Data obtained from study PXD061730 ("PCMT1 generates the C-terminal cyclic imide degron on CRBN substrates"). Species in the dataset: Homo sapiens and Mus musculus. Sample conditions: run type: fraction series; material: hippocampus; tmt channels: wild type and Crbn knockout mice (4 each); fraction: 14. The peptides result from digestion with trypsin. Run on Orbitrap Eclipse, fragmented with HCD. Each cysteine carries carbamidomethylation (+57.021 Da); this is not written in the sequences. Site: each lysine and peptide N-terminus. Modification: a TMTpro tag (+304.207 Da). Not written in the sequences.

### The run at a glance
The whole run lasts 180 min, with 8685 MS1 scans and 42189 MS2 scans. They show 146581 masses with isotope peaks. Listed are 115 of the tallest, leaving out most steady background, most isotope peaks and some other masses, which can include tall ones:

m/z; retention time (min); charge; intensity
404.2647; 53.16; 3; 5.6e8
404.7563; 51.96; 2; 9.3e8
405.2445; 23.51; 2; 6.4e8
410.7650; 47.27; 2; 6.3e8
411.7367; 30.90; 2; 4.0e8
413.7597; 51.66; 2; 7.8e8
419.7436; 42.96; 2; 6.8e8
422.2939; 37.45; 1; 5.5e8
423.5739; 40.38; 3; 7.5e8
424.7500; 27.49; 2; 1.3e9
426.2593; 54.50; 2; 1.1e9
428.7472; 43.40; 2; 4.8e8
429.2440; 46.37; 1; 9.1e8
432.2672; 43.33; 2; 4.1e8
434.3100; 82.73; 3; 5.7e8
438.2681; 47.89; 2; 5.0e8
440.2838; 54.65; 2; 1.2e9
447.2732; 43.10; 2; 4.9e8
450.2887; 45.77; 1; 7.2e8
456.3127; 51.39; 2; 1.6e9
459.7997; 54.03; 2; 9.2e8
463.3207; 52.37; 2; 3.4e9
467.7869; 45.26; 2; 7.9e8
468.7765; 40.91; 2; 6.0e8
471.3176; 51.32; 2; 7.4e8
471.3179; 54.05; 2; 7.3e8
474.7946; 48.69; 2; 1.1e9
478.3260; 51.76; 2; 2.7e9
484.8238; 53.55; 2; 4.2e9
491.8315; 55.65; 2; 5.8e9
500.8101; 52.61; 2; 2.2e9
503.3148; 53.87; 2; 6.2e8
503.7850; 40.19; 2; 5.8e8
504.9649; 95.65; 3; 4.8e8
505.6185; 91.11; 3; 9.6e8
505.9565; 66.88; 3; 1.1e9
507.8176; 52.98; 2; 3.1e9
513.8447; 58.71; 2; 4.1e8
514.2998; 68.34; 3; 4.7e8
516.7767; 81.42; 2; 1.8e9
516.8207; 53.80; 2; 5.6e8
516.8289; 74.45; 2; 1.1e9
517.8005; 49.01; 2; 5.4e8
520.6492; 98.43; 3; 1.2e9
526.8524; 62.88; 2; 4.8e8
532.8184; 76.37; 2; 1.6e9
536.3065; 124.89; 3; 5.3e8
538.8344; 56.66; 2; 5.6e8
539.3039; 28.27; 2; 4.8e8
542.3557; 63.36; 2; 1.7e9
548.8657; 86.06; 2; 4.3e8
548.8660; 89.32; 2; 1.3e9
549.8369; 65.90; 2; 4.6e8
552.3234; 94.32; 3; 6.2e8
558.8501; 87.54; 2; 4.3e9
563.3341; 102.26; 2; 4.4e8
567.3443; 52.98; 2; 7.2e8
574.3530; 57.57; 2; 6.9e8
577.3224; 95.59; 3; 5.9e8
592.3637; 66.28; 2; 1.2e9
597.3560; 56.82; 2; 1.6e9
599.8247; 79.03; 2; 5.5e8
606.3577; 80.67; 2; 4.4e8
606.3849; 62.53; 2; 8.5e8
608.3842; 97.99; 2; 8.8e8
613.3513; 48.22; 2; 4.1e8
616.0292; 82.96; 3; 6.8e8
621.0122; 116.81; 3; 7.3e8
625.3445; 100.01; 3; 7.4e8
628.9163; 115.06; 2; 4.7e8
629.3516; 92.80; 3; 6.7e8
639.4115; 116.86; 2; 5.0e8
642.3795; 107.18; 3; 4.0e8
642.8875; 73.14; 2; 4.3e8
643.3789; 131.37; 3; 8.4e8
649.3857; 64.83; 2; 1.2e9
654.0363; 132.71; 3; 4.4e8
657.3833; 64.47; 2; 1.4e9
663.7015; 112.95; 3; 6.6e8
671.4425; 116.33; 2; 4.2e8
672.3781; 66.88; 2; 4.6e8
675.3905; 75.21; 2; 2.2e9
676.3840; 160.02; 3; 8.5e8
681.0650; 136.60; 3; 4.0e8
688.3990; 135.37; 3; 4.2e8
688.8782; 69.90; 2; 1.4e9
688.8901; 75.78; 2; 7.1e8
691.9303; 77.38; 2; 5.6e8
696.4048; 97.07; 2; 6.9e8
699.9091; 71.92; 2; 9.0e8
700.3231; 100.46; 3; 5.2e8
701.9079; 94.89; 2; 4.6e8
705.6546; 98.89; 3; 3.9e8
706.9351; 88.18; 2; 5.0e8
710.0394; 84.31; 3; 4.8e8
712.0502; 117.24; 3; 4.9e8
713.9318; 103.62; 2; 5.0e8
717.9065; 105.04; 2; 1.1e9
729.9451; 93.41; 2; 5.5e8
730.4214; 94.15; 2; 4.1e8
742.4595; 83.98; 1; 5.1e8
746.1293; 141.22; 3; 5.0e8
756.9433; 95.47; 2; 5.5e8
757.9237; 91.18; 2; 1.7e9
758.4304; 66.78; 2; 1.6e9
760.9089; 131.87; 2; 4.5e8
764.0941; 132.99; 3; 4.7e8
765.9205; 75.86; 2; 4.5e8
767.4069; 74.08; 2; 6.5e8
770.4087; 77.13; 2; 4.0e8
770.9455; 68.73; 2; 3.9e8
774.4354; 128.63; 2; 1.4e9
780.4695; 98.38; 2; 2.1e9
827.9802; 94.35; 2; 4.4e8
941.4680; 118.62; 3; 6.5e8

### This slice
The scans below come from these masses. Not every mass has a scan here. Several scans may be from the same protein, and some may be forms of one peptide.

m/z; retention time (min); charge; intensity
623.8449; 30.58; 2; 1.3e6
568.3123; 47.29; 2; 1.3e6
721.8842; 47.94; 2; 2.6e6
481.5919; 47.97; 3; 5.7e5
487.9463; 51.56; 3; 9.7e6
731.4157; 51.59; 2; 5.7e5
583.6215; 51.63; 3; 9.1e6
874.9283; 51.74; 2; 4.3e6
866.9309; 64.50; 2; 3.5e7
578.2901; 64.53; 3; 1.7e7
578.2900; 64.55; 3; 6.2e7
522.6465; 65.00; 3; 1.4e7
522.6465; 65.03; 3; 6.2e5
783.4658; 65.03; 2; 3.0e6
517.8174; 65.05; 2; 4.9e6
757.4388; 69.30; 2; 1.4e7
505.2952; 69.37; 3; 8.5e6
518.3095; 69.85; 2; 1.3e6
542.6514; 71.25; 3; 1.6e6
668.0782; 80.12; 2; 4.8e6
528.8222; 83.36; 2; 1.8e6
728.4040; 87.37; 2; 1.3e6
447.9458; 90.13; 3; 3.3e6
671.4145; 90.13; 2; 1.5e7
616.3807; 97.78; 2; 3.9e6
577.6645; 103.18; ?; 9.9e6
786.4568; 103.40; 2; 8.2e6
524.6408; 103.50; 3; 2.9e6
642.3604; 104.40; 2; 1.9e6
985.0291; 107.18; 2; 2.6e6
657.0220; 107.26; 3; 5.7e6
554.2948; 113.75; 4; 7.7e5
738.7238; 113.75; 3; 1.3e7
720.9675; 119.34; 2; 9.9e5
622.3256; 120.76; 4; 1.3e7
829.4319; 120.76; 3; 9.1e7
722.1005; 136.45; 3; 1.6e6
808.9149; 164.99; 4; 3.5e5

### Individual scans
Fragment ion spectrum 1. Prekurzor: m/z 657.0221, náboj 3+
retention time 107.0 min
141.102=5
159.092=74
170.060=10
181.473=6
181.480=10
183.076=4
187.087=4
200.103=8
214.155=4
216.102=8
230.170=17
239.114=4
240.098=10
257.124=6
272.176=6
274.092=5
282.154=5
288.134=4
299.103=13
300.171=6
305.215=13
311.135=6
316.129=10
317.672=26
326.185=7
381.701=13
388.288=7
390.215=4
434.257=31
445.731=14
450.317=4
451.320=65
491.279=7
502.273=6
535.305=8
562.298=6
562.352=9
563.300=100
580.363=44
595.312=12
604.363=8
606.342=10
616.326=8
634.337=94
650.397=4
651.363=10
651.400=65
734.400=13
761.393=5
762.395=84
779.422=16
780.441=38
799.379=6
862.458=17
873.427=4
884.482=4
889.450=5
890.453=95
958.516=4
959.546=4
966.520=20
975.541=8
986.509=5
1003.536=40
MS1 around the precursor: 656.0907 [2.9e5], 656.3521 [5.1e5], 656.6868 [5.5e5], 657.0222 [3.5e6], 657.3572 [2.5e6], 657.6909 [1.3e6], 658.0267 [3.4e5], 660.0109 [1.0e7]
Interpreted peaks: 451.32 -> y1+; 580.36 -> y2+; 651.40 -> y3+; 780.44 -> y4+; 966.52 -> y5+; 434.26 -> b1+; 563.30 -> b2+; 634.34 -> b3+; 762.40 -> b4+; 890.45 -> b5+; 1003.54 -> b6+; 562.35 -> y2-H2O+; 616.33 -> b3-H2O+; 873.43 -> b5-NH3+; 986.51 -> b6-NH3+; 535.31 -> a2+; 606.34 -> a3+; 734.40 -> a4+; 862.46 -> a5+; 975.54 -> a6+; 200.10 -> internal AQ; 257.12 -> internal QQ; 272.18 -> internal LW-CO; 288.13 -> internal WE-CO; 300.17 -> internal LW; 316.13 -> internal WE; 159.09 -> immonium W; 305.22 -> whole tag
What it could be:
- EEAQQLWEAEK, probability 0.99
Protein: Protein-tyrosine kinase 2-beta (Ptk2b, Q9QVP9)

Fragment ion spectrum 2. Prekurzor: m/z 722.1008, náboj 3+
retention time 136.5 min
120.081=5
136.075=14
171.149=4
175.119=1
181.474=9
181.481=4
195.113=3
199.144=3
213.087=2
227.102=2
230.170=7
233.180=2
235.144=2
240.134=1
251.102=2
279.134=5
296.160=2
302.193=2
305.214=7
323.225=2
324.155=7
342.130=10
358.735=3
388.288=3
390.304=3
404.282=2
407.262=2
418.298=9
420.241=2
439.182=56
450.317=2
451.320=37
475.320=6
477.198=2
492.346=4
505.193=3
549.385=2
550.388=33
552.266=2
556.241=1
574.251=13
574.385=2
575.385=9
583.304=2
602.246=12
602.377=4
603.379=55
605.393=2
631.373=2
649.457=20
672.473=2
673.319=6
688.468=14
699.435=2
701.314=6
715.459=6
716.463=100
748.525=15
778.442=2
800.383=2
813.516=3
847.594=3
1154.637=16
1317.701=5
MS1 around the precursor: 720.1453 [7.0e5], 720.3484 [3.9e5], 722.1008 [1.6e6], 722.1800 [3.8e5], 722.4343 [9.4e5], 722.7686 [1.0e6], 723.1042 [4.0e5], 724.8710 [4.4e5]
Interpreted peaks: 451.32 -> y1+; 550.39 -> y2+; 649.46 -> y3+; 748.53 -> y4+; 847.59 -> y5+; 418.30 -> b1+; 475.32 -> b2+; 603.38 -> b3+; 716.46 -> b4+; 813.52 -> b5+; 1154.64 -> b8+; 1317.70 -> b9+; 699.44 -> b4-NH3+; 390.30 -> a1+; 575.39 -> a3+; 688.47 -> a4+; 171.15 -> internal VV-CO; 195.11 -> internal PP; 199.14 -> internal VV; 227.10 -> internal PE; 324.16 -> internal PPE; 342.13 -> internal PED; 439.18 -> internal PPED; 505.19 -> internal PEDY; 602.25 -> internal PPEDY; 701.31 -> internal PPEDYV; 136.08 -> immonium Y; 305.21 -> whole tag
What it could be:
- LGQLPPEDYVVVVK, probability 0.99
Protein: Protein-tyrosine kinase 2-beta (Ptk2b, Q9QVP9)

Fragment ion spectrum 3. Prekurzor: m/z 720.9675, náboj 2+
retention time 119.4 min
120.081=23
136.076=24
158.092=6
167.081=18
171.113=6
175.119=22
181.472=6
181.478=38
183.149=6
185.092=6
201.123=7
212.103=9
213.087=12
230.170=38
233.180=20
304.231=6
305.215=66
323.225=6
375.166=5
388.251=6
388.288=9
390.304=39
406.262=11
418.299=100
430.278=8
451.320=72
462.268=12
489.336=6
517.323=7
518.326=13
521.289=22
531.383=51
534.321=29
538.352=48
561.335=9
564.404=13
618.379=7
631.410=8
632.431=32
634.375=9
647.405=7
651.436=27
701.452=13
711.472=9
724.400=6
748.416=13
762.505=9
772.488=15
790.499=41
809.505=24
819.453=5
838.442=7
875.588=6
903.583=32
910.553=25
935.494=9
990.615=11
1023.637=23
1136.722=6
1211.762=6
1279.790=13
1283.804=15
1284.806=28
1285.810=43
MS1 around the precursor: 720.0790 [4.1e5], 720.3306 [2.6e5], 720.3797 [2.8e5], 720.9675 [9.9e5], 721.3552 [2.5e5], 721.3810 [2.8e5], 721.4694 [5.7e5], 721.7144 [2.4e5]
Interpreted peaks: 451.32 -> y1+; 538.35 -> y2+; 651.44 -> y3+; 809.51 -> y5+; 910.55 -> y6+; 1023.64 -> y7+; 418.30 -> b1+; 531.38 -> b2+; 632.43 -> b3+; 790.50 -> b5+; 903.58 -> b6+; 990.62 -> b7+; 701.45 -> b4-H2O+; 772.49 -> b5-H2O+; 390.30 -> a1+; 762.51 -> a5+; 875.59 -> a6+; 201.12 -> internal LS; 305.22 -> whole tag
What it could be:
- LLTSALSK, probability 0.70

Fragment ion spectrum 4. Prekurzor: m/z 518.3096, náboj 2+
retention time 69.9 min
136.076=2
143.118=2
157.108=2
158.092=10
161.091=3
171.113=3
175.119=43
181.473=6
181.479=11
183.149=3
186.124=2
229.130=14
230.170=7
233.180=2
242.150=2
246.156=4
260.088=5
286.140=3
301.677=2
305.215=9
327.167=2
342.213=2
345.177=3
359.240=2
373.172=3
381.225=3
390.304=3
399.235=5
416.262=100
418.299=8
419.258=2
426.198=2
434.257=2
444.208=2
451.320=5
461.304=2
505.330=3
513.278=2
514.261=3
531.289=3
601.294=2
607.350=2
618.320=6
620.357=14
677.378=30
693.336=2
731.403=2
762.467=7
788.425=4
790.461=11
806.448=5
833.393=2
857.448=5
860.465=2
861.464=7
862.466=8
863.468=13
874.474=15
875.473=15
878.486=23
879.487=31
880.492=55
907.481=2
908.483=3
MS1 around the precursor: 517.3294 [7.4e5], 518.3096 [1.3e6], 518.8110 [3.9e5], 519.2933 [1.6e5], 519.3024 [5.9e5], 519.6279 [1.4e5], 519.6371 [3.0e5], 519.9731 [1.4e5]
Interpreted peaks: 175.12 -> y1+; 246.16 -> y2+; 359.24 -> y3+; 416.26 -> y4+; 531.29 -> y5+; 618.32 -> y6+; 418.30 -> b1+; 505.33 -> b2+; 620.36 -> b3+; 677.38 -> b4+; 790.46 -> b5+; 157.11 -> y1-H2O+; 158.09 -> y1-NH3+; 229.13 -> y2-NH3+; 342.21 -> y3-NH3+; 399.24 -> y4-NH3+; 514.26 -> y5-NH3+; 601.29 -> y6-NH3+; 390.30 -> a1+; 762.47 -> a5+; 143.12 -> internal GL-CO; 171.11 -> internal GL; 242.15 -> internal GLA; 260.09 -> internal SN[Deamidated]G; 286.14 -> internal N[Deamidated]GL; 373.17 -> internal SN[Deamidated]GL; 305.22 -> whole tag
What it could be:
- LSN[Deamidated]GLAR, probability 0.99
Protein: Drebrin (Dbn1, Q9QXS6)

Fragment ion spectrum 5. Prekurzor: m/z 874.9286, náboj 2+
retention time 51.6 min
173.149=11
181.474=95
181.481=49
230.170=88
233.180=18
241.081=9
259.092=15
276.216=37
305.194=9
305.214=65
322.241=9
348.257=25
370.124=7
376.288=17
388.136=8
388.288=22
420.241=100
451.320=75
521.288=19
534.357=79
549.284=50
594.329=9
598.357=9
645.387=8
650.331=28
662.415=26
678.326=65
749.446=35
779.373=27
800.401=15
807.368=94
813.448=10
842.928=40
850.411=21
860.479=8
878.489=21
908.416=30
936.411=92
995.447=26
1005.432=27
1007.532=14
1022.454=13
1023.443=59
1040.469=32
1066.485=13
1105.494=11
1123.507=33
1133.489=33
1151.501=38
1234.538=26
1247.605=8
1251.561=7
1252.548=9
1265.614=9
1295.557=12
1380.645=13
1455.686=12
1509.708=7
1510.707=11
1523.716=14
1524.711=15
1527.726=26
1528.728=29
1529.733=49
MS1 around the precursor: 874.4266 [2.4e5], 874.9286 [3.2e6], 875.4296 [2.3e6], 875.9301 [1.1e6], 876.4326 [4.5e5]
Interpreted peaks: 451.32 -> y1+; 598.36 -> y2+; 813.45 -> y4+; 420.24 -> b1+; 549.28 -> b2+; 678.33 -> b3+; 807.37 -> b4+; 936.41 -> b5+; 1023.44 -> b6+; 1151.50 -> b7+; 534.36 -> y2-CH4SO+; 662.42 -> y3-CH4SO+; 749.45 -> y4-CH4SO+; 878.49 -> y5-CH4SO+; 1007.53 -> y6-CH4SO+; 1265.61 -> y8-CH4SO+; 1005.43 -> b6-H2O+; 1133.49 -> b7-H2O+; 1234.54 -> b8-CH4SO+; 521.29 -> a2+; 650.33 -> a3+; 779.37 -> a4+; 908.42 -> a5+; 995.45 -> a6+; 1123.51 -> a7+; 842.93 -> prec-CH4SO++; 370.12 -> internal EEE-H2O; 388.14 -> internal EEE; 305.21 -> whole tag
What it could be:
- DEEEESQM[Oxidation]K, probability 0.99
Protein: Drebrin (Dbn1, Q9QXS6)

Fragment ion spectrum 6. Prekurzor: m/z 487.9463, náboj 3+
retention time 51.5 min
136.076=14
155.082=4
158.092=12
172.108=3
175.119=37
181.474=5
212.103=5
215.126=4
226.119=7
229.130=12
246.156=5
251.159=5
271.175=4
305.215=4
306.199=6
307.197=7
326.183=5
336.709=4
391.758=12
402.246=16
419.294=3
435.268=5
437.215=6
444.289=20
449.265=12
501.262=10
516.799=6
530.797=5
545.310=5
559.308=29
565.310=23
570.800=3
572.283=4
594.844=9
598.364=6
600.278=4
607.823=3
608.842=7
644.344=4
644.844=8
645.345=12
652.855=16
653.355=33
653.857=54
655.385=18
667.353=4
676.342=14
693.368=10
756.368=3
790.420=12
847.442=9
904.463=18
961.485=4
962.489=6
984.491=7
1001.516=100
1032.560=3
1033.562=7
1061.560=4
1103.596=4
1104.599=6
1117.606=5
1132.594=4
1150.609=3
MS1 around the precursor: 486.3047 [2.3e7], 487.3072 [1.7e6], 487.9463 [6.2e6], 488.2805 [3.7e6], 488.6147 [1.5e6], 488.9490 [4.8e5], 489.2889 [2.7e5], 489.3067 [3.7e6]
Interpreted peaks: 175.12 -> y1+; 246.16 -> y2+; 402.25 -> y4+; 565.31 -> y5+; 693.37 -> y6+; 790.42 -> y7+; 847.44 -> y8+; 904.46 -> y9+; 1001.52 -> y10+; 501.26 -> y10++; 336.71 -> b4++; 449.27 -> b6++; 530.80 -> b7++; 1117.61 -> b8+; 559.31 -> b8++; 608.84 -> b9++; 158.09 -> y1-NH3+; 229.13 -> y2-NH3+; 676.34 -> y6-NH3+; 984.49 -> y10-NH3+; 271.18 -> b2-NH3++; 598.36 -> b3-NH3+; 655.39 -> b4-NH3+; 155.08 -> internal PG; 212.10 -> internal PGG; 226.12 -> internal PQ; 437.22 -> internal PGGPQ; 600.28 -> internal PGGPQY; 136.08 -> immonium Y; 305.22 -> whole tag
What it could be:
- RPGGPQYGVAR, probability 0.99
Protein: Protein-tyrosine kinase 2-beta (Ptk2b, Q9QVP9)

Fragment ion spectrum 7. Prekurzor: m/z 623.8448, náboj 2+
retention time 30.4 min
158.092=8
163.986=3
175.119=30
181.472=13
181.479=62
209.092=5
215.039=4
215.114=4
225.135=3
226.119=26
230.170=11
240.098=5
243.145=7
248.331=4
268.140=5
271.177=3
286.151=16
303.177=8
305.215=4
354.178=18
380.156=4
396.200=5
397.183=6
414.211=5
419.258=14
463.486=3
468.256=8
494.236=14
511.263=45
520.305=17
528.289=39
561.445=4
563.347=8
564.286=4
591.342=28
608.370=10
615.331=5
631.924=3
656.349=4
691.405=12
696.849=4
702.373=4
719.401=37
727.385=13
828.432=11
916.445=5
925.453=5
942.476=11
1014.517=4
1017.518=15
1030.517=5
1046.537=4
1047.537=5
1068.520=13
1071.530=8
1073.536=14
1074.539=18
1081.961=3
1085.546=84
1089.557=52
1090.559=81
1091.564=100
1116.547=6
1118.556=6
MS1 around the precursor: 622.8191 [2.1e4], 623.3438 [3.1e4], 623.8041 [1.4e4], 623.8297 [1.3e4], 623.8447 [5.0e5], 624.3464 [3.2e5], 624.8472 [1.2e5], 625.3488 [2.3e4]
Interpreted peaks: 175.12 -> y1+; 303.18 -> y2+; 528.29 -> y4+; 656.35 -> y5+; 727.39 -> y6+; 828.43 -> y7+; 419.26 -> b1+; 520.31 -> b2+; 591.34 -> b3+; 719.40 -> b4+; 158.09 -> y1-NH3+; 286.15 -> y2-NH3+; 414.21 -> y3-NH3+; 511.26 -> y4-NH3+; 702.37 -> b4-NH3+; 563.35 -> a3+; 691.41 -> a4+; 615.33 -> prec-NH3++; 354.18 -> internal QPQ; 305.22 -> whole tag
What it could be:
- NTAQPQQR, probability 0.99
Protein: FK506-binding protein-like (Fkbpl, O35450)

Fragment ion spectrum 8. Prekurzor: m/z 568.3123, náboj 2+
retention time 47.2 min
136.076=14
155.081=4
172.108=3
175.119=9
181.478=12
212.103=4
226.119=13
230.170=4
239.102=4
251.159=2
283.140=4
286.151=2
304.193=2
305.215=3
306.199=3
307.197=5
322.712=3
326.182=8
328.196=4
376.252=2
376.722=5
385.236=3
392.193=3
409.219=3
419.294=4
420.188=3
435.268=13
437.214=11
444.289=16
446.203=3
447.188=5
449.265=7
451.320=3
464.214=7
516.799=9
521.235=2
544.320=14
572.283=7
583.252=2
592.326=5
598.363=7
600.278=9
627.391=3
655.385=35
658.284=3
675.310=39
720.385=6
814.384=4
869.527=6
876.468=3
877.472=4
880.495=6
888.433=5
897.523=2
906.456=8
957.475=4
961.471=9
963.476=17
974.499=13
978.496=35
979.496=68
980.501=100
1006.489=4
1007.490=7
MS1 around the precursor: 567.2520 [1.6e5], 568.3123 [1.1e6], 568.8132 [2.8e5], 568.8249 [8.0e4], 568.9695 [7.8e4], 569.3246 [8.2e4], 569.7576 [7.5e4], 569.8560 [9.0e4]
Relative to scan 6, the neutral mass is about 326.21 Da lighter. Recurring here: scan 6's b6++. Shifted by that mass: that scan's y5+ to 239.10 (y2+ here), y7+ to 464.21 (y4+ here), y8+ to 521.24 (y5+ here), y10+ to 675.31 (y7+ here).
Interpreted peaks: 239.10 -> y2+; 464.21 -> y4+; 521.24 -> y5+; 675.31 -> y7+; 385.24 -> b5++; 897.52 -> b6+; 449.27 -> b6++; 446.20 -> y4-H2O+; 447.19 -> y4-NH3+; 658.28 -> y7-NH3+; 598.36 -> b3-NH3+; 655.39 -> b4-NH3+; 328.20 -> b4-NH3++; 376.72 -> b5-NH3++; 880.50 -> b6-NH3+; 869.53 -> a6+; 212.10 -> internal PGG; 283.14 -> internal GPQ; 437.21 -> internal PGGPQ; 600.28 -> internal PGGPQY; 136.08 -> immonium Y; 305.22 -> whole tag
What it could be:
- RPGGPQYG, probability 0.98
Protein: Protein-tyrosine kinase 2-beta (Ptk2b, Q9QVP9)

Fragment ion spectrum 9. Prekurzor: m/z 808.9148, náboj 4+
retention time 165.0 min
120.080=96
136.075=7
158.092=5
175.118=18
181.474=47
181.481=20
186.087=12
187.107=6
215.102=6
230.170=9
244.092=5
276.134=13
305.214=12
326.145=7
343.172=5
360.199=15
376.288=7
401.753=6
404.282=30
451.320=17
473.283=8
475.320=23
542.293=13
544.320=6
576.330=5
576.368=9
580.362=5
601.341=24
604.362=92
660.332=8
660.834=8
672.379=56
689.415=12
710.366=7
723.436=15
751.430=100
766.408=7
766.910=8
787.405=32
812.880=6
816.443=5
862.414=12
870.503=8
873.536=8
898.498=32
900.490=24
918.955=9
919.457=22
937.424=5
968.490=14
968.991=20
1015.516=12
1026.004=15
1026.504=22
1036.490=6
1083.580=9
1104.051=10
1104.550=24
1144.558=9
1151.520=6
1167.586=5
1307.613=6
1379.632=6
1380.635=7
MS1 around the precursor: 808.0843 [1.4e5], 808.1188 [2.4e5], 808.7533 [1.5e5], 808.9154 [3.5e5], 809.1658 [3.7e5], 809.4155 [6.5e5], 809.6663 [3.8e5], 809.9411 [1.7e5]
Interpreted peaks: none made
What it could be: unknown

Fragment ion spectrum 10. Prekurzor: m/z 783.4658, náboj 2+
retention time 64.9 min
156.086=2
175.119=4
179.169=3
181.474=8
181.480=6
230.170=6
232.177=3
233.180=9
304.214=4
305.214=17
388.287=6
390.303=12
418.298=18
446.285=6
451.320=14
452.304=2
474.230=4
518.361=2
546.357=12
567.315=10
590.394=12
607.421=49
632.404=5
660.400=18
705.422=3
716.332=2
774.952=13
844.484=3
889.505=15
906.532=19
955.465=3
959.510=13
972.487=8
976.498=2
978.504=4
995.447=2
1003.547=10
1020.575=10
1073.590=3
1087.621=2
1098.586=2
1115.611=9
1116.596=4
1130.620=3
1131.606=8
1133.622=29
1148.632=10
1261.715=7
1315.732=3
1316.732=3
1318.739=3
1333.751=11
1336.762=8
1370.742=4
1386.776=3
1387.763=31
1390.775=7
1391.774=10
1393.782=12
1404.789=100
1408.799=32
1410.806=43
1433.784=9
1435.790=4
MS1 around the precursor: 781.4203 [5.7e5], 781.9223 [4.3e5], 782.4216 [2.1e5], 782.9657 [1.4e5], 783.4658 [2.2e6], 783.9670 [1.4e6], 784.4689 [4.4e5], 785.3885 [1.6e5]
Interpreted peaks: 451.32 -> y1+; 607.42 -> y2+; 906.53 -> y5+; 1020.58 -> y6+; 1148.63 -> y7+; 418.30 -> b1+; 546.36 -> b2+; 660.40 -> b3+; 844.48 -> b5+; 959.51 -> b6+; 1115.61 -> b7+; 590.39 -> y2-NH3+; 705.42 -> y3-NH3+; 889.51 -> y5-NH3+; 1003.55 -> y6-NH3+; 1130.62 -> y7-H2O+; 1131.61 -> y7-NH3+; 1098.59 -> b7-NH3+; 390.30 -> a1+; 518.36 -> a2+; 632.40 -> a3+; 1087.62 -> a7+; 774.95 -> prec-NH3++; 305.21 -> whole tag
What it could be:
- LQNPSDRK, probability 0.99
Protein: Vesicle-associated membrane protein-associated protein A (Vapa, Q9WV55)

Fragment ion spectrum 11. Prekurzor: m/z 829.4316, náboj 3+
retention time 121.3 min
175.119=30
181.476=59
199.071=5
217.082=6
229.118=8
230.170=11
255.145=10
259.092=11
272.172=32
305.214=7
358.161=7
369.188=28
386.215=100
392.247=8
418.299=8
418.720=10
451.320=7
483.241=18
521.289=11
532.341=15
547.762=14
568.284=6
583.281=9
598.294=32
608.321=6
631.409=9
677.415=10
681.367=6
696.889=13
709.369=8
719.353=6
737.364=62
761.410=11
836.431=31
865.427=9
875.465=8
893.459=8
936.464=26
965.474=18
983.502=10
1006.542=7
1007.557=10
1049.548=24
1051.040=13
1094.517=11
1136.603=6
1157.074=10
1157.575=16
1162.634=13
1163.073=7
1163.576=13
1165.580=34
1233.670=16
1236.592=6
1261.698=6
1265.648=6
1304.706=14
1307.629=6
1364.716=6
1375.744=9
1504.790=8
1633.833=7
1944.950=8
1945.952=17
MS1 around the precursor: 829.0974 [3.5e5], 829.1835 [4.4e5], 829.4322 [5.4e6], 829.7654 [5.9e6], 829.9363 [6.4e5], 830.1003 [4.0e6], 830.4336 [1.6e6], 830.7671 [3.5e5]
Interpreted peaks: 175.12 -> y1+; 272.17 -> y2+; 386.22 -> y3+; 598.29 -> y5+; 696.89 -> y13++; 761.41 -> y14++; 875.47 -> y16++; 983.50 -> y18++; 392.25 -> b1+; 521.29 -> b2+; 608.32 -> b3+; 737.36 -> b4+; 836.43 -> b5+; 965.47 -> b6+; 1094.52 -> b7+; 1236.59 -> b9+; 1307.63 -> b10+; 1051.04 -> b17++; 255.15 -> y2-NH3+; 369.19 -> y3-NH3+; 865.43 -> y7-NH3+; 936.46 -> y8-NH3+; 1049.55 -> y9-NH3+; 1162.63 -> y10-NH3+; 1233.67 -> y11-NH3+; 1304.71 -> y12-NH3+; 1375.74 -> y13-NH3+; 1504.79 -> y14-NH3+; 1633.83 -> y15-NH3+; 719.35 -> b4-H2O+; 709.37 -> a4+; 199.07 -> internal ES-H2O; 217.08 -> internal ES; 229.12 -> internal EV; 259.09 -> internal EE; 358.16 -> internal EVE; 305.21 -> whole tag
What it could be:
- SESEVEEAAAIIAQRPDNPR, probability 0.99
Protein: Drebrin (Dbn1, Q9QXS6)

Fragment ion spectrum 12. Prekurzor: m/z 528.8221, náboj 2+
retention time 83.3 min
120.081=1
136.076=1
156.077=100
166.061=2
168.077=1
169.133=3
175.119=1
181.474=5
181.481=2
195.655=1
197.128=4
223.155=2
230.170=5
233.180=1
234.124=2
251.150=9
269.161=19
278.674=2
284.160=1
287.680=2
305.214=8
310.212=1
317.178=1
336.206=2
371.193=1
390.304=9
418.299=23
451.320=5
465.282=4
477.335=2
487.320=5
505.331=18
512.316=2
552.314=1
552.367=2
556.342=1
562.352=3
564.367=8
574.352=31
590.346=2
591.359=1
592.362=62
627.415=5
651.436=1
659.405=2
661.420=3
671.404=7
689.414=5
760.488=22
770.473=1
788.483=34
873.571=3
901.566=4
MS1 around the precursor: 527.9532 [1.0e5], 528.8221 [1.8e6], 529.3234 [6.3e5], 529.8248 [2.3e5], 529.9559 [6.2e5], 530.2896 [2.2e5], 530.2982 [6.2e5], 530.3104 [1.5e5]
Interpreted peaks: 156.08 -> y1+; 269.16 -> y2+; 465.28 -> y4+; 552.31 -> y5+; 418.30 -> b1+; 505.33 -> b2+; 592.36 -> b3+; 689.41 -> b4+; 788.48 -> b5+; 901.57 -> b6+; 251.15 -> y2-H2O+; 487.32 -> b2-H2O+; 574.35 -> b3-H2O+; 671.40 -> b4-H2O+; 770.47 -> b5-H2O+; 390.30 -> a1+; 477.34 -> a2+; 564.37 -> a3+; 661.42 -> a4+; 760.49 -> a5+; 873.57 -> a6+; 169.13 -> internal PV-CO; 197.13 -> internal PV; 284.16 -> internal SPV; 310.21 -> internal PVL; 371.19 -> internal SSPV; 305.21 -> whole tag
What it could be:
- LSSPVLH, probability 0.98
Protein: Drebrin (Dbn1, Q9QXS6)

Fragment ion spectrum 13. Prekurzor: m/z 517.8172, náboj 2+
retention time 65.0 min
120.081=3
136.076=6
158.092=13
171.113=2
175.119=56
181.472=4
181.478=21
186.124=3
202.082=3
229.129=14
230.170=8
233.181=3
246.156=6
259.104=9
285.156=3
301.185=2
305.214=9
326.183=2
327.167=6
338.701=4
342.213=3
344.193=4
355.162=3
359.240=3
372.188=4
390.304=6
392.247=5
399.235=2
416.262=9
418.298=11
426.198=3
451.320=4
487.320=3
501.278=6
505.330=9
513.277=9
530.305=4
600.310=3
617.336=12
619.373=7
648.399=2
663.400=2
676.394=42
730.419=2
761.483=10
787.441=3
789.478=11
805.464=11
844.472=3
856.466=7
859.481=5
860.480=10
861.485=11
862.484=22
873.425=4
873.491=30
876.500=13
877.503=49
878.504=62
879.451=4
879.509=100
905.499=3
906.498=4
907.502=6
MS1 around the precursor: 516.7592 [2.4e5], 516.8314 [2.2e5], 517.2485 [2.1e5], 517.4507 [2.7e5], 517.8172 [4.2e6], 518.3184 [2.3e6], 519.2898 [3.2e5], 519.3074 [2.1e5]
Compared with scan 4, this peptide measures about 0.98 Da lighter. Recurring here: scan 4's b1+, b2+, y1+, y2+, y3+ and y4+. Moved by the same mass: that scan's b3+ to 619.37, b4+ to 676.39, b5+ to 789.48, y5+ to 530.31, y6+ to 617.34.
Interpreted peaks: 175.12 -> y1+; 246.16 -> y2+; 359.24 -> y3+; 416.26 -> y4+; 530.31 -> y5+; 617.34 -> y6+; 418.30 -> b1+; 505.33 -> b2+; 619.37 -> b3+; 676.39 -> b4+; 789.48 -> b5+; 158.09 -> y1-NH3+; 229.13 -> y2-NH3+; 342.21 -> y3-NH3+; 399.24 -> y4-NH3+; 513.28 -> y5-NH3+; 600.31 -> y6-NH3+; 487.32 -> b2-H2O+; 390.30 -> a1+; 648.40 -> a4+; 761.48 -> a5+; 259.10 -> internal SNG; 285.16 -> internal NGL; 372.19 -> internal SNGL; 305.21 -> whole tag
What it could be:
- LSNGLAR, probability 0.99
Protein: Drebrin (Dbn1, Q9QXS6)

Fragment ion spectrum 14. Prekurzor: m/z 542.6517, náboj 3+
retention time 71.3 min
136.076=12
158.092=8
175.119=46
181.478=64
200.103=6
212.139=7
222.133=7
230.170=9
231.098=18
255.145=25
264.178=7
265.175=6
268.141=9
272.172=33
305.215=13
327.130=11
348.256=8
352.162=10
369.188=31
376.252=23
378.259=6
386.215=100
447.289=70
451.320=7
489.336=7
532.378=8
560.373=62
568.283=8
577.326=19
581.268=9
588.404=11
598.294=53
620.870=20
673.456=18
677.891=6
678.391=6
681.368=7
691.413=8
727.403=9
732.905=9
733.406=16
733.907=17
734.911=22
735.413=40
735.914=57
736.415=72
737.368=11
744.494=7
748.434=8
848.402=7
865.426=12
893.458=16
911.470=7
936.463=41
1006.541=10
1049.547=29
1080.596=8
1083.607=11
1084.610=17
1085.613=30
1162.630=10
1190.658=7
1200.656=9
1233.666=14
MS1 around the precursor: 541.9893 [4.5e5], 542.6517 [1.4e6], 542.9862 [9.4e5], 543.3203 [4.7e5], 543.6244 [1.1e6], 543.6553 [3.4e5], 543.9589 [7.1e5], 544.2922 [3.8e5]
Compared with scan 11, this peptide measures about 860.34 Da lighter. Shared peaks include that scan's y1+, y2+, y3+ and y5+. Shifted by that mass, divided by the ion's charge: scan 11's b9+ to 376.25 (b1+ here), b10+ to 447.29 (b2+ here), b17++ to 620.87 (b9++ here).
Interpreted peaks: 175.12 -> y1+; 272.17 -> y2+; 386.22 -> y3+; 598.29 -> y5+; 376.25 -> b1+; 447.29 -> b2+; 560.37 -> b3+; 673.46 -> b4+; 744.49 -> b5+; 620.87 -> b9++; 677.89 -> b10++; 158.09 -> y1-NH3+; 255.15 -> y2-NH3+; 369.19 -> y3-NH3+; 581.27 -> y5-NH3+; 737.37 -> y6-NH3+; 865.43 -> y7-NH3+; 936.46 -> y8-NH3+; 1049.55 -> y9-NH3+; 1162.63 -> y10-NH3+; 1233.67 -> y11-NH3+; 348.26 -> a1+; 532.38 -> a3+; 200.10 -> internal AQ; 327.13 -> internal PDN; 305.22 -> whole tag; 678.39 -> b10++ isotope
What it could be:
- AAIIAQRPDNPR, probability 0.99
Protein: Drebrin (Dbn1, Q9QXS6)

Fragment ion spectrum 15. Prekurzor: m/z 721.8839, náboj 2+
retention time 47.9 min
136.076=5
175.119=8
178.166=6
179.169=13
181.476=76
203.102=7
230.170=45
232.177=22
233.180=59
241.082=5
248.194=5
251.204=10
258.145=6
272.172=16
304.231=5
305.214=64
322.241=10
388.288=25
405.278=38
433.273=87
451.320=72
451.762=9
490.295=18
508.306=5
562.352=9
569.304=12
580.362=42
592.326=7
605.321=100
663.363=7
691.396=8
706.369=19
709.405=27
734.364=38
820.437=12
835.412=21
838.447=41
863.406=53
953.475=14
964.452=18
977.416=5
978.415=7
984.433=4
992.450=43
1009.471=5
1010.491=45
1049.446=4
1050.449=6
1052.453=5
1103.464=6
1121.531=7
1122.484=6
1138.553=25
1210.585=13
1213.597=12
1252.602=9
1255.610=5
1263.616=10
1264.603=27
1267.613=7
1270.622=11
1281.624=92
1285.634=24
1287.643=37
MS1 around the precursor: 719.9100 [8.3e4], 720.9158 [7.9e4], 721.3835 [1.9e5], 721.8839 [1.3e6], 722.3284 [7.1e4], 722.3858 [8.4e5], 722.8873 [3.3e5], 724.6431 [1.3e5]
Interpreted peaks: 451.32 -> y1+; 580.36 -> y2+; 709.41 -> y3+; 838.45 -> y4+; 953.48 -> y5+; 1010.49 -> y6+; 433.27 -> b1+; 490.30 -> b2+; 605.32 -> b3+; 734.36 -> b4+; 863.41 -> b5+; 992.45 -> b6+; 562.35 -> y2-H2O+; 691.40 -> y3-H2O+; 820.44 -> y4-H2O+; 405.28 -> a1+; 706.37 -> a4+; 835.41 -> a5+; 964.45 -> a6+; 305.21 -> whole tag
What it could be:
- QGDEEEK, probability 0.99
Protein: Mothers against decapentaplegic homolog 5 (Smad5, P97454) (or a close relative)

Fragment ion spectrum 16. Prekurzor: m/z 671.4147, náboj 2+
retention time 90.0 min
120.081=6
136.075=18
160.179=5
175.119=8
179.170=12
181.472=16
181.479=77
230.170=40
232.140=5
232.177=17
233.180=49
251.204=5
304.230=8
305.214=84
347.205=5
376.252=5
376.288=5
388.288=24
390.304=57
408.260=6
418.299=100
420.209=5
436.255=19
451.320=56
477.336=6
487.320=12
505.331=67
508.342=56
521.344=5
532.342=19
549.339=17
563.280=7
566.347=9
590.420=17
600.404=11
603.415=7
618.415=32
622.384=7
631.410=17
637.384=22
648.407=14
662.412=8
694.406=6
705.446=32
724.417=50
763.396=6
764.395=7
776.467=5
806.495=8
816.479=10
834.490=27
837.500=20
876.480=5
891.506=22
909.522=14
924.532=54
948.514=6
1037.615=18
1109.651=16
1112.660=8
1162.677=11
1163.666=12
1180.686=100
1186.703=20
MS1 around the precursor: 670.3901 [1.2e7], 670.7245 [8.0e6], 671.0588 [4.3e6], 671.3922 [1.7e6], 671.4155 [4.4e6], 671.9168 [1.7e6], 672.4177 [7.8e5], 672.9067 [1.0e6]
Interpreted peaks: 451.32 -> y1+; 508.34 -> y2+; 637.38 -> y3+; 724.42 -> y4+; 837.50 -> y5+; 924.53 -> y6+; 418.30 -> b1+; 505.33 -> b2+; 618.42 -> b3+; 705.45 -> b4+; 834.49 -> b5+; 891.51 -> b6+; 487.32 -> b2-H2O+; 600.40 -> b3-H2O+; 816.48 -> b5-H2O+; 390.30 -> a1+; 477.34 -> a2+; 590.42 -> a3+; 806.50 -> a5+; 662.41 -> prec-H2O++; 305.21 -> whole tag
What it could be:
- LSLSEGK, probability 0.99
Protein: Cytokine-like nuclear factor N-PAC (Glyr1, Q922P9)

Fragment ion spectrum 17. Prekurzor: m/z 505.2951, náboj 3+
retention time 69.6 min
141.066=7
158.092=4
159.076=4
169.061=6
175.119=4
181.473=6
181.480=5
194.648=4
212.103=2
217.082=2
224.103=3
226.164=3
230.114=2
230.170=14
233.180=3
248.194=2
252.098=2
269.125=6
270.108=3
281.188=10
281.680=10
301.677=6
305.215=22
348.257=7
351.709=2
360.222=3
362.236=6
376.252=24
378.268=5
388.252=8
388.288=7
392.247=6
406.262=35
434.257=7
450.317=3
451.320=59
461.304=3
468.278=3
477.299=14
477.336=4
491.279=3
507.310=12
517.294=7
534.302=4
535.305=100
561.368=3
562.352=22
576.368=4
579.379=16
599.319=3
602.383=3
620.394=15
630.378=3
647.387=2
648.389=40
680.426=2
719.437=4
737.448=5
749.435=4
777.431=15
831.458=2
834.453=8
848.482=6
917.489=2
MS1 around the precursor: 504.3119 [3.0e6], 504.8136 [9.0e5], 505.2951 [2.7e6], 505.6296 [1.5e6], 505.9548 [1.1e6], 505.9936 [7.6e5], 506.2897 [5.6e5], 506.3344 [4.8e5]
Interpreted peaks: 451.32 -> y1+; 226.16 -> y1++; 579.38 -> y2+; 680.43 -> y3+; 737.45 -> y4+; 406.26 -> b1+; 535.31 -> b2+; 648.39 -> b3+; 777.43 -> b4+; 834.45 -> b5+; 561.37 -> y2-H2O+; 562.35 -> y2-NH3+; 281.68 -> y2-NH3++; 719.44 -> y4-H2O+; 360.22 -> y4-H2O++; 848.48 -> y5-H2O+; 517.29 -> b2-H2O+; 630.38 -> b3-H2O+; 917.49 -> b6-H2O+; 378.27 -> a1+; 507.31 -> a2+; 620.39 -> a3+; 749.44 -> a4+; 141.07 -> internal GT-H2O; 159.08 -> internal GT; 212.10 -> internal TQ-H2O; 230.11 -> internal TQ; 305.22 -> whole tag
What it could be:
- TEIEGTQK, probability 0.99
Protein: Protein-tyrosine kinase 2-beta (Ptk2b, Q9QVP9)

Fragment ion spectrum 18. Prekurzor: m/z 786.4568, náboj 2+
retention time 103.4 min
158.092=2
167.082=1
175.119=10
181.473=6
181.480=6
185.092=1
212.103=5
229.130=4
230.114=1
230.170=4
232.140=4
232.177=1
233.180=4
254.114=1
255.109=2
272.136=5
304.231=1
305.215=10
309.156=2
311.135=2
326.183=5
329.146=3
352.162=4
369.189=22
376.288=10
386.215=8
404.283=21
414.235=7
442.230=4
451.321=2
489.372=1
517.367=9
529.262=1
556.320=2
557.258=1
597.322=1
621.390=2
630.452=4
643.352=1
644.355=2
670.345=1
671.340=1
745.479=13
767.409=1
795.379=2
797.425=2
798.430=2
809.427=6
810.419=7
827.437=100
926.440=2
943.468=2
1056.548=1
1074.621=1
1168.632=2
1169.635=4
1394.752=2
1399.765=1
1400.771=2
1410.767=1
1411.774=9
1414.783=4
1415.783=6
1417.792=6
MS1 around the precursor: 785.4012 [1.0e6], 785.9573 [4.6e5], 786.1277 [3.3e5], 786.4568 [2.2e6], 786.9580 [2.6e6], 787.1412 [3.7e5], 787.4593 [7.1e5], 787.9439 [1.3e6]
Interpreted peaks: 175.12 -> y1+; 386.22 -> y3+; 556.32 -> y5+; 643.35 -> y6+; 827.44 -> y8+; 1168.63 -> y11+; 404.28 -> b1+; 517.37 -> b2+; 630.45 -> b3+; 745.48 -> b4+; 158.09 -> y1-NH3+; 272.14 -> y2-NH3+; 369.19 -> y3-NH3+; 809.43 -> y8-H2O+; 810.42 -> y8-NH3+; 376.29 -> a1+; 489.37 -> a2+; 167.08 -> internal PS-H2O; 185.09 -> internal PS; 212.10 -> internal PN; 329.15 -> internal PSSG; 442.23 -> internal PSSGL; 305.22 -> whole tag
What it could be:
- VLIDPSSGLPNR, probability 0.99
Protein: Proteasome inhibitor PI31 subunit (Psmf1, Q8BHL8)

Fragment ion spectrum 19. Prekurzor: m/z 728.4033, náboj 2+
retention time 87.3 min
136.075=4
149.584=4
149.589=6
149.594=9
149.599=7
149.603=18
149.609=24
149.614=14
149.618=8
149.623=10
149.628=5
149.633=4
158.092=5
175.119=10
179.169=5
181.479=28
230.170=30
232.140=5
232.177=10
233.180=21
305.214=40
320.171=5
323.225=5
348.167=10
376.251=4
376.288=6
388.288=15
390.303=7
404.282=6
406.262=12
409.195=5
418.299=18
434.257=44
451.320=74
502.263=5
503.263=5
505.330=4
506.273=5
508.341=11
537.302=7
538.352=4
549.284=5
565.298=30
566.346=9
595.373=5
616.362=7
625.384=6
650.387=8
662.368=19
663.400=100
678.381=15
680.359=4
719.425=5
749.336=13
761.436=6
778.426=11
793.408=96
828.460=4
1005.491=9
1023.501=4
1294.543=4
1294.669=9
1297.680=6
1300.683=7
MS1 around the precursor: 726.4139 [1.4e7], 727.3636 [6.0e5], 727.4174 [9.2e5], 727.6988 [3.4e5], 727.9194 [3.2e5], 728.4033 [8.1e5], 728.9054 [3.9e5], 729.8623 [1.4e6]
Interpreted peaks: 451.32 -> y1+; 566.35 -> y2+; 663.40 -> y3+; 778.43 -> y4+; 434.26 -> b1+; 565.30 -> b2+; 678.38 -> b3+; 793.41 -> b4+; 1005.49 -> b6+; 503.26 -> y6-NH3++; 406.26 -> a1+; 537.30 -> a2+; 650.39 -> a3+; 305.21 -> whole tag
What it could be:
- EMIDPDK, probability 0.45
- EMLDPDK, probability 0.45
- LMEDPDK, probability 0.05
Protein: Zinc finger protein 346 (Znf346, Q9R0B7)

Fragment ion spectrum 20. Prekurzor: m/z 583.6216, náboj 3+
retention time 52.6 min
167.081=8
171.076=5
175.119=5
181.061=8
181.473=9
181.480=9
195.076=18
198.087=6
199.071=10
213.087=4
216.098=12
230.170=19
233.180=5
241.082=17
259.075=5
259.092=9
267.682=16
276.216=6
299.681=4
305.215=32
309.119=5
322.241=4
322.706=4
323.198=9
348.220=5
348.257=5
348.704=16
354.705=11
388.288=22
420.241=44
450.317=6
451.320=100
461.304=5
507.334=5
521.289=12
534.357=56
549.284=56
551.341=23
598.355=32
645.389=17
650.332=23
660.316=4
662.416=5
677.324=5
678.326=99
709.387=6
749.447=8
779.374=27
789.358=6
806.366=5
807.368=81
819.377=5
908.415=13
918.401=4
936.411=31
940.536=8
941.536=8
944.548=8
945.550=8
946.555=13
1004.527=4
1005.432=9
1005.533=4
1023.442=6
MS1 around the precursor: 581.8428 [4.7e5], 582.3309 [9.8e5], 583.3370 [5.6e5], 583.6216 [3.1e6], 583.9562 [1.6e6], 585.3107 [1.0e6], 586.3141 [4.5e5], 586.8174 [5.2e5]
Same neutral mass as scan 5, at another charge. The peaks in common include scan 5's b1+, b2+, b3+, b4+, b5+, b6+, y1+ and y2+.
Interpreted peaks: 451.32 -> y1+; 598.36 -> y2+; 299.68 -> y2++; 420.24 -> b1+; 549.28 -> b2+; 678.33 -> b3+; 807.37 -> b4+; 936.41 -> b5+; 1023.44 -> b6+; 534.36 -> y2-CH4SO+; 267.68 -> y2-CH4SO++; 662.42 -> y3-CH4SO+; 709.39 -> y3-NH3+; 749.45 -> y4-CH4SO+; 660.32 -> b3-H2O+; 789.36 -> b4-H2O+; 918.40 -> b5-H2O+; 1005.43 -> b6-H2O+; 521.29 -> a2+; 650.33 -> a3+; 779.37 -> a4+; 908.42 -> a5+; 198.09 -> internal SQ-H2O; 216.10 -> internal SQ; 241.08 -> internal EE-H2O; 259.09 -> internal EE; 305.22 -> whole tag
What it could be:
- DEEEESQM[Oxidation]K, probability 0.99
Protein: Drebrin (Dbn1, Q9QXS6)

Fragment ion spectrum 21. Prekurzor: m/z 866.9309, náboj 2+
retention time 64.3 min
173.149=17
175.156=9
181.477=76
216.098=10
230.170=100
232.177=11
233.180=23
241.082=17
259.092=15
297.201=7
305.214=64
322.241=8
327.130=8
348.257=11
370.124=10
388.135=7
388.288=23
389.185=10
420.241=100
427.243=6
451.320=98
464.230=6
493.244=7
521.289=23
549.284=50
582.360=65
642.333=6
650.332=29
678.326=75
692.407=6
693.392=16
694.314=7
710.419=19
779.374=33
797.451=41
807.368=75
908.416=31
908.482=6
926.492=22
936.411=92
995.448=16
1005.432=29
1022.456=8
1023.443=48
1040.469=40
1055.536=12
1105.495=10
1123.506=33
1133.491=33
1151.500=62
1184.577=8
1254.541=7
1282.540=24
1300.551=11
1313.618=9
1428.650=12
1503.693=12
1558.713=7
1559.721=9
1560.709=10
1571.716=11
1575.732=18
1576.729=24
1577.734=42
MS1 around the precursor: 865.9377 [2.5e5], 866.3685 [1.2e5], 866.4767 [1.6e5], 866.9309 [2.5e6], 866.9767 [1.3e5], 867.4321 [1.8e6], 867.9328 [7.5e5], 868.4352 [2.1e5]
Compared with scan 5, this peptide measures about 16.00 Da lighter. Shared peaks include that scan's b1+, b2+, b3+, b4+, b5+, b6+, b7+ and y1+. Shifted by that mass: scan 5's y2+ to 582.36, y4+ to 797.45.
Interpreted peaks: 451.32 -> y1+; 582.36 -> y2+; 710.42 -> y3+; 797.45 -> y4+; 926.49 -> y5+; 1055.54 -> y6+; 1184.58 -> y7+; 1313.62 -> y8+; 420.24 -> b1+; 549.28 -> b2+; 678.33 -> b3+; 807.37 -> b4+; 936.41 -> b5+; 1023.44 -> b6+; 1151.50 -> b7+; 1282.54 -> b8+; 692.41 -> y3-H2O+; 693.39 -> y3-NH3+; 908.48 -> y5-H2O+; 1005.43 -> b6-H2O+; 1133.49 -> b7-H2O+; 521.29 -> a2+; 650.33 -> a3+; 779.37 -> a4+; 908.42 -> a5+; 995.45 -> a6+; 1123.51 -> a7+; 1254.54 -> a8+; 216.10 -> internal SQ; 241.08 -> internal EE-H2O; 259.09 -> internal EE; 370.12 -> internal EEE-H2O; 388.14 -> internal EEE; 305.21 -> whole tag
What it could be:
- DEEEESQMK, probability 0.99
Protein: Drebrin (Dbn1, Q9QXS6)

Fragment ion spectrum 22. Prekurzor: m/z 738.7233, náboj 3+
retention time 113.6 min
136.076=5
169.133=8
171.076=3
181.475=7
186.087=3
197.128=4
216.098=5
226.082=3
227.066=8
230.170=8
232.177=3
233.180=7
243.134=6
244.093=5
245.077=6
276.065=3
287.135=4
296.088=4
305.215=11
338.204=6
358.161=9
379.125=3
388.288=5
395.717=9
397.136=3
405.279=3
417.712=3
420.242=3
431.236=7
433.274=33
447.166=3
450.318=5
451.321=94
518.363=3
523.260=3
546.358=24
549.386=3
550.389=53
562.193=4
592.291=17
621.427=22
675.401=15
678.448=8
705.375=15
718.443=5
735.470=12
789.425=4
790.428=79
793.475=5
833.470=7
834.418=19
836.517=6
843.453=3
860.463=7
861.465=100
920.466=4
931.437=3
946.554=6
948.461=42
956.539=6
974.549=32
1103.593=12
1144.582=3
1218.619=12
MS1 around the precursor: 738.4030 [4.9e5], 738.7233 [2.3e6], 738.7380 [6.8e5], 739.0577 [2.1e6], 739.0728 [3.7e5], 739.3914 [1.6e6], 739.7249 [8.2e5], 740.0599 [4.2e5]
Interpreted peaks: 451.32 -> y1+; 550.39 -> y2+; 621.43 -> y3+; 735.47 -> y4+; 836.52 -> y5+; 433.27 -> b1+; 546.36 -> b2+; 675.40 -> b3+; 790.43 -> b4+; 861.47 -> b5+; 974.55 -> b6+; 1103.59 -> b7+; 1218.62 -> b8+; 718.44 -> y4-NH3+; 843.45 -> b5-H2O+; 956.54 -> b6-H2O+; 405.28 -> a1+; 518.36 -> a2+; 833.47 -> a5+; 946.55 -> a6+; 186.09 -> internal NA; 216.10 -> internal TN; 227.07 -> internal ED-H2O; 243.13 -> internal LE; 245.08 -> internal ED; 276.07 -> internal DC; 287.14 -> internal TNA; 358.16 -> internal LED; 447.17 -> internal CTNA; 305.22 -> whole tag
What it could be:
- QLEDAIEDCTNAVK, probability 0.99
Protein: DnaJ homolog subfamily C member 7 (Dnajc7, Q9QYI3)

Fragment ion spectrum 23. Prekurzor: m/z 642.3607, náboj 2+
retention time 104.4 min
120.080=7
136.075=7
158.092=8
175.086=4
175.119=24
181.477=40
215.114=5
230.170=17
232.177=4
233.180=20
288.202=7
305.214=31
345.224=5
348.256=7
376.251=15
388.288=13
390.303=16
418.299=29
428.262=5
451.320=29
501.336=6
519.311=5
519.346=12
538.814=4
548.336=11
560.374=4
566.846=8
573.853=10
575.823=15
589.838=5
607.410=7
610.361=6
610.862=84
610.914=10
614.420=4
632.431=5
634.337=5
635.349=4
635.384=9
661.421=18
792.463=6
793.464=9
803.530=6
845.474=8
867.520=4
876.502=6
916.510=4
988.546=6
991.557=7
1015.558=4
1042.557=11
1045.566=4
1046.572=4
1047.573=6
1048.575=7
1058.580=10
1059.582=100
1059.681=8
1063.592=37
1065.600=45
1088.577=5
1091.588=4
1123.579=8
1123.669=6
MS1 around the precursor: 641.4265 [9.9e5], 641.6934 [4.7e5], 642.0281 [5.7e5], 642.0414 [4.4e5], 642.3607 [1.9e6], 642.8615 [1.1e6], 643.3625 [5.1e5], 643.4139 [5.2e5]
Interpreted peaks: 175.12 -> y1+; 345.22 -> y3+; 376.25 -> b1+; 548.34 -> b3+; 661.42 -> b4+; 792.46 -> b5+; 158.09 -> y1-NH3+; 215.11 -> y2-NH3+; 428.26 -> y4-CH4SO+; 1091.59 -> b8-H2O+; 348.26 -> a1+; 610.36 -> prec-CH4SO++; 305.21 -> whole tag
What it could be:
- AATLMM[Oxidation]LGR, probability 0.75
- AATLM[Oxidation]MLGR, probability 0.05
Protein: DnaJ homolog subfamily C member 7 (Dnajc7, Q9QYI3), if the peptide is right

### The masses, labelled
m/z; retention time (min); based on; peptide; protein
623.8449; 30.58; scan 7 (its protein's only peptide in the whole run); NTAQPQQR; Fkbpl (rests on one peptide)
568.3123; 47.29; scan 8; RPGGPQYG; Ptk2b
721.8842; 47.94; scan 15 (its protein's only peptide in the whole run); QGDEEEK; Smad5 (or a close relative) (rests on one peptide)
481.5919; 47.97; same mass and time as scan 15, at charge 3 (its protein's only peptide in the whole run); QGDEEEK; Smad5 (or a close relative) (rests on one peptide)
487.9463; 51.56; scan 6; RPGGPQYGVAR; Ptk2b
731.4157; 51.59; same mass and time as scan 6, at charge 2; RPGGPQYGVAR; Ptk2b
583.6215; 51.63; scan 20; DEEEESQM[Oxidation]K; Dbn1
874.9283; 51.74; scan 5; DEEEESQM[Oxidation]K; Dbn1
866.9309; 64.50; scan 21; DEEEESQMK; Dbn1
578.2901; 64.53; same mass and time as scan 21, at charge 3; DEEEESQMK; Dbn1
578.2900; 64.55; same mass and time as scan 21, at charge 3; DEEEESQMK; Dbn1
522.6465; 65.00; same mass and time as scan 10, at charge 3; LQNPSDRK; Vapa
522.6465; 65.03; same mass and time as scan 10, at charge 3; LQNPSDRK; Vapa
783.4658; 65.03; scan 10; LQNPSDRK; Vapa
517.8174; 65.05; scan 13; LSNGLAR; Dbn1
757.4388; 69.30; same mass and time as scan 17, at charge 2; TEIEGTQK; Ptk2b
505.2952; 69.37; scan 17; TEIEGTQK; Ptk2b
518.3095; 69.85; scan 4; LSN[Deamidated]GLAR; Dbn1
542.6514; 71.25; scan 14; AAIIAQRPDNPR; Dbn1
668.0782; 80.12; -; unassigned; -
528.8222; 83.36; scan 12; LSSPVLH; Dbn1
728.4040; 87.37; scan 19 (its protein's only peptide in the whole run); EMIDPDK (I or L uncertain); Znf346 (rests on one peptide)
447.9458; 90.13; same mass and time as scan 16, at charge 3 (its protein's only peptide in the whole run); LSLSEGK; Glyr1 (rests on one peptide)
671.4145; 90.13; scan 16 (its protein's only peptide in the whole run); LSLSEGK; Glyr1 (rests on one peptide)
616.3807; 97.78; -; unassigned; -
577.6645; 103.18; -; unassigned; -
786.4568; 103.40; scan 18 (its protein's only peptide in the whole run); VLIDPSSGLPNR; Psmf1 (rests on one peptide)
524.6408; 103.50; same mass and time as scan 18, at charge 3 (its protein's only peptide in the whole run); VLIDPSSGLPNR; Psmf1 (rests on one peptide)
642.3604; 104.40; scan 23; AATLMM[Oxidation]LGR (uncertain); Dnajc7, if the peptide is right
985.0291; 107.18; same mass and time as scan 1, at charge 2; EEAQQLWEAEK; Ptk2b
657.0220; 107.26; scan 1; EEAQQLWEAEK; Ptk2b
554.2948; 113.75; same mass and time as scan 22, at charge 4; QLEDAIEDCTNAVK; Dnajc7
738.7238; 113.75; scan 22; QLEDAIEDCTNAVK; Dnajc7
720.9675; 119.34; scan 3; LLTSALSK (uncertain); -
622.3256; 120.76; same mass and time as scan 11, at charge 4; SESEVEEAAAIIAQRPDNPR; Dbn1
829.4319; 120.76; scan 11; SESEVEEAAAIIAQRPDNPR; Dbn1
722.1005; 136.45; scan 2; LGQLPPEDYVVVVK; Ptk2b
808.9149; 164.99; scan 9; unassigned; -

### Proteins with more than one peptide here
- Scans 1, 2, 6, 8 and 17: 5 peptides of Protein-tyrosine kinase 2-beta (Ptk2b, Q9QVP9). These scans cover residues 412-422, 791-801, 898-911 and 937-944 of its 1009 residues.
- Scans 4, 5, 11, 12, 13, 14, 20 and 21: 5 peptides of Drebrin (Dbn1, Q9QXS6). These scans cover residues 133-146, 262-270 and 272-291 of its 706 residues.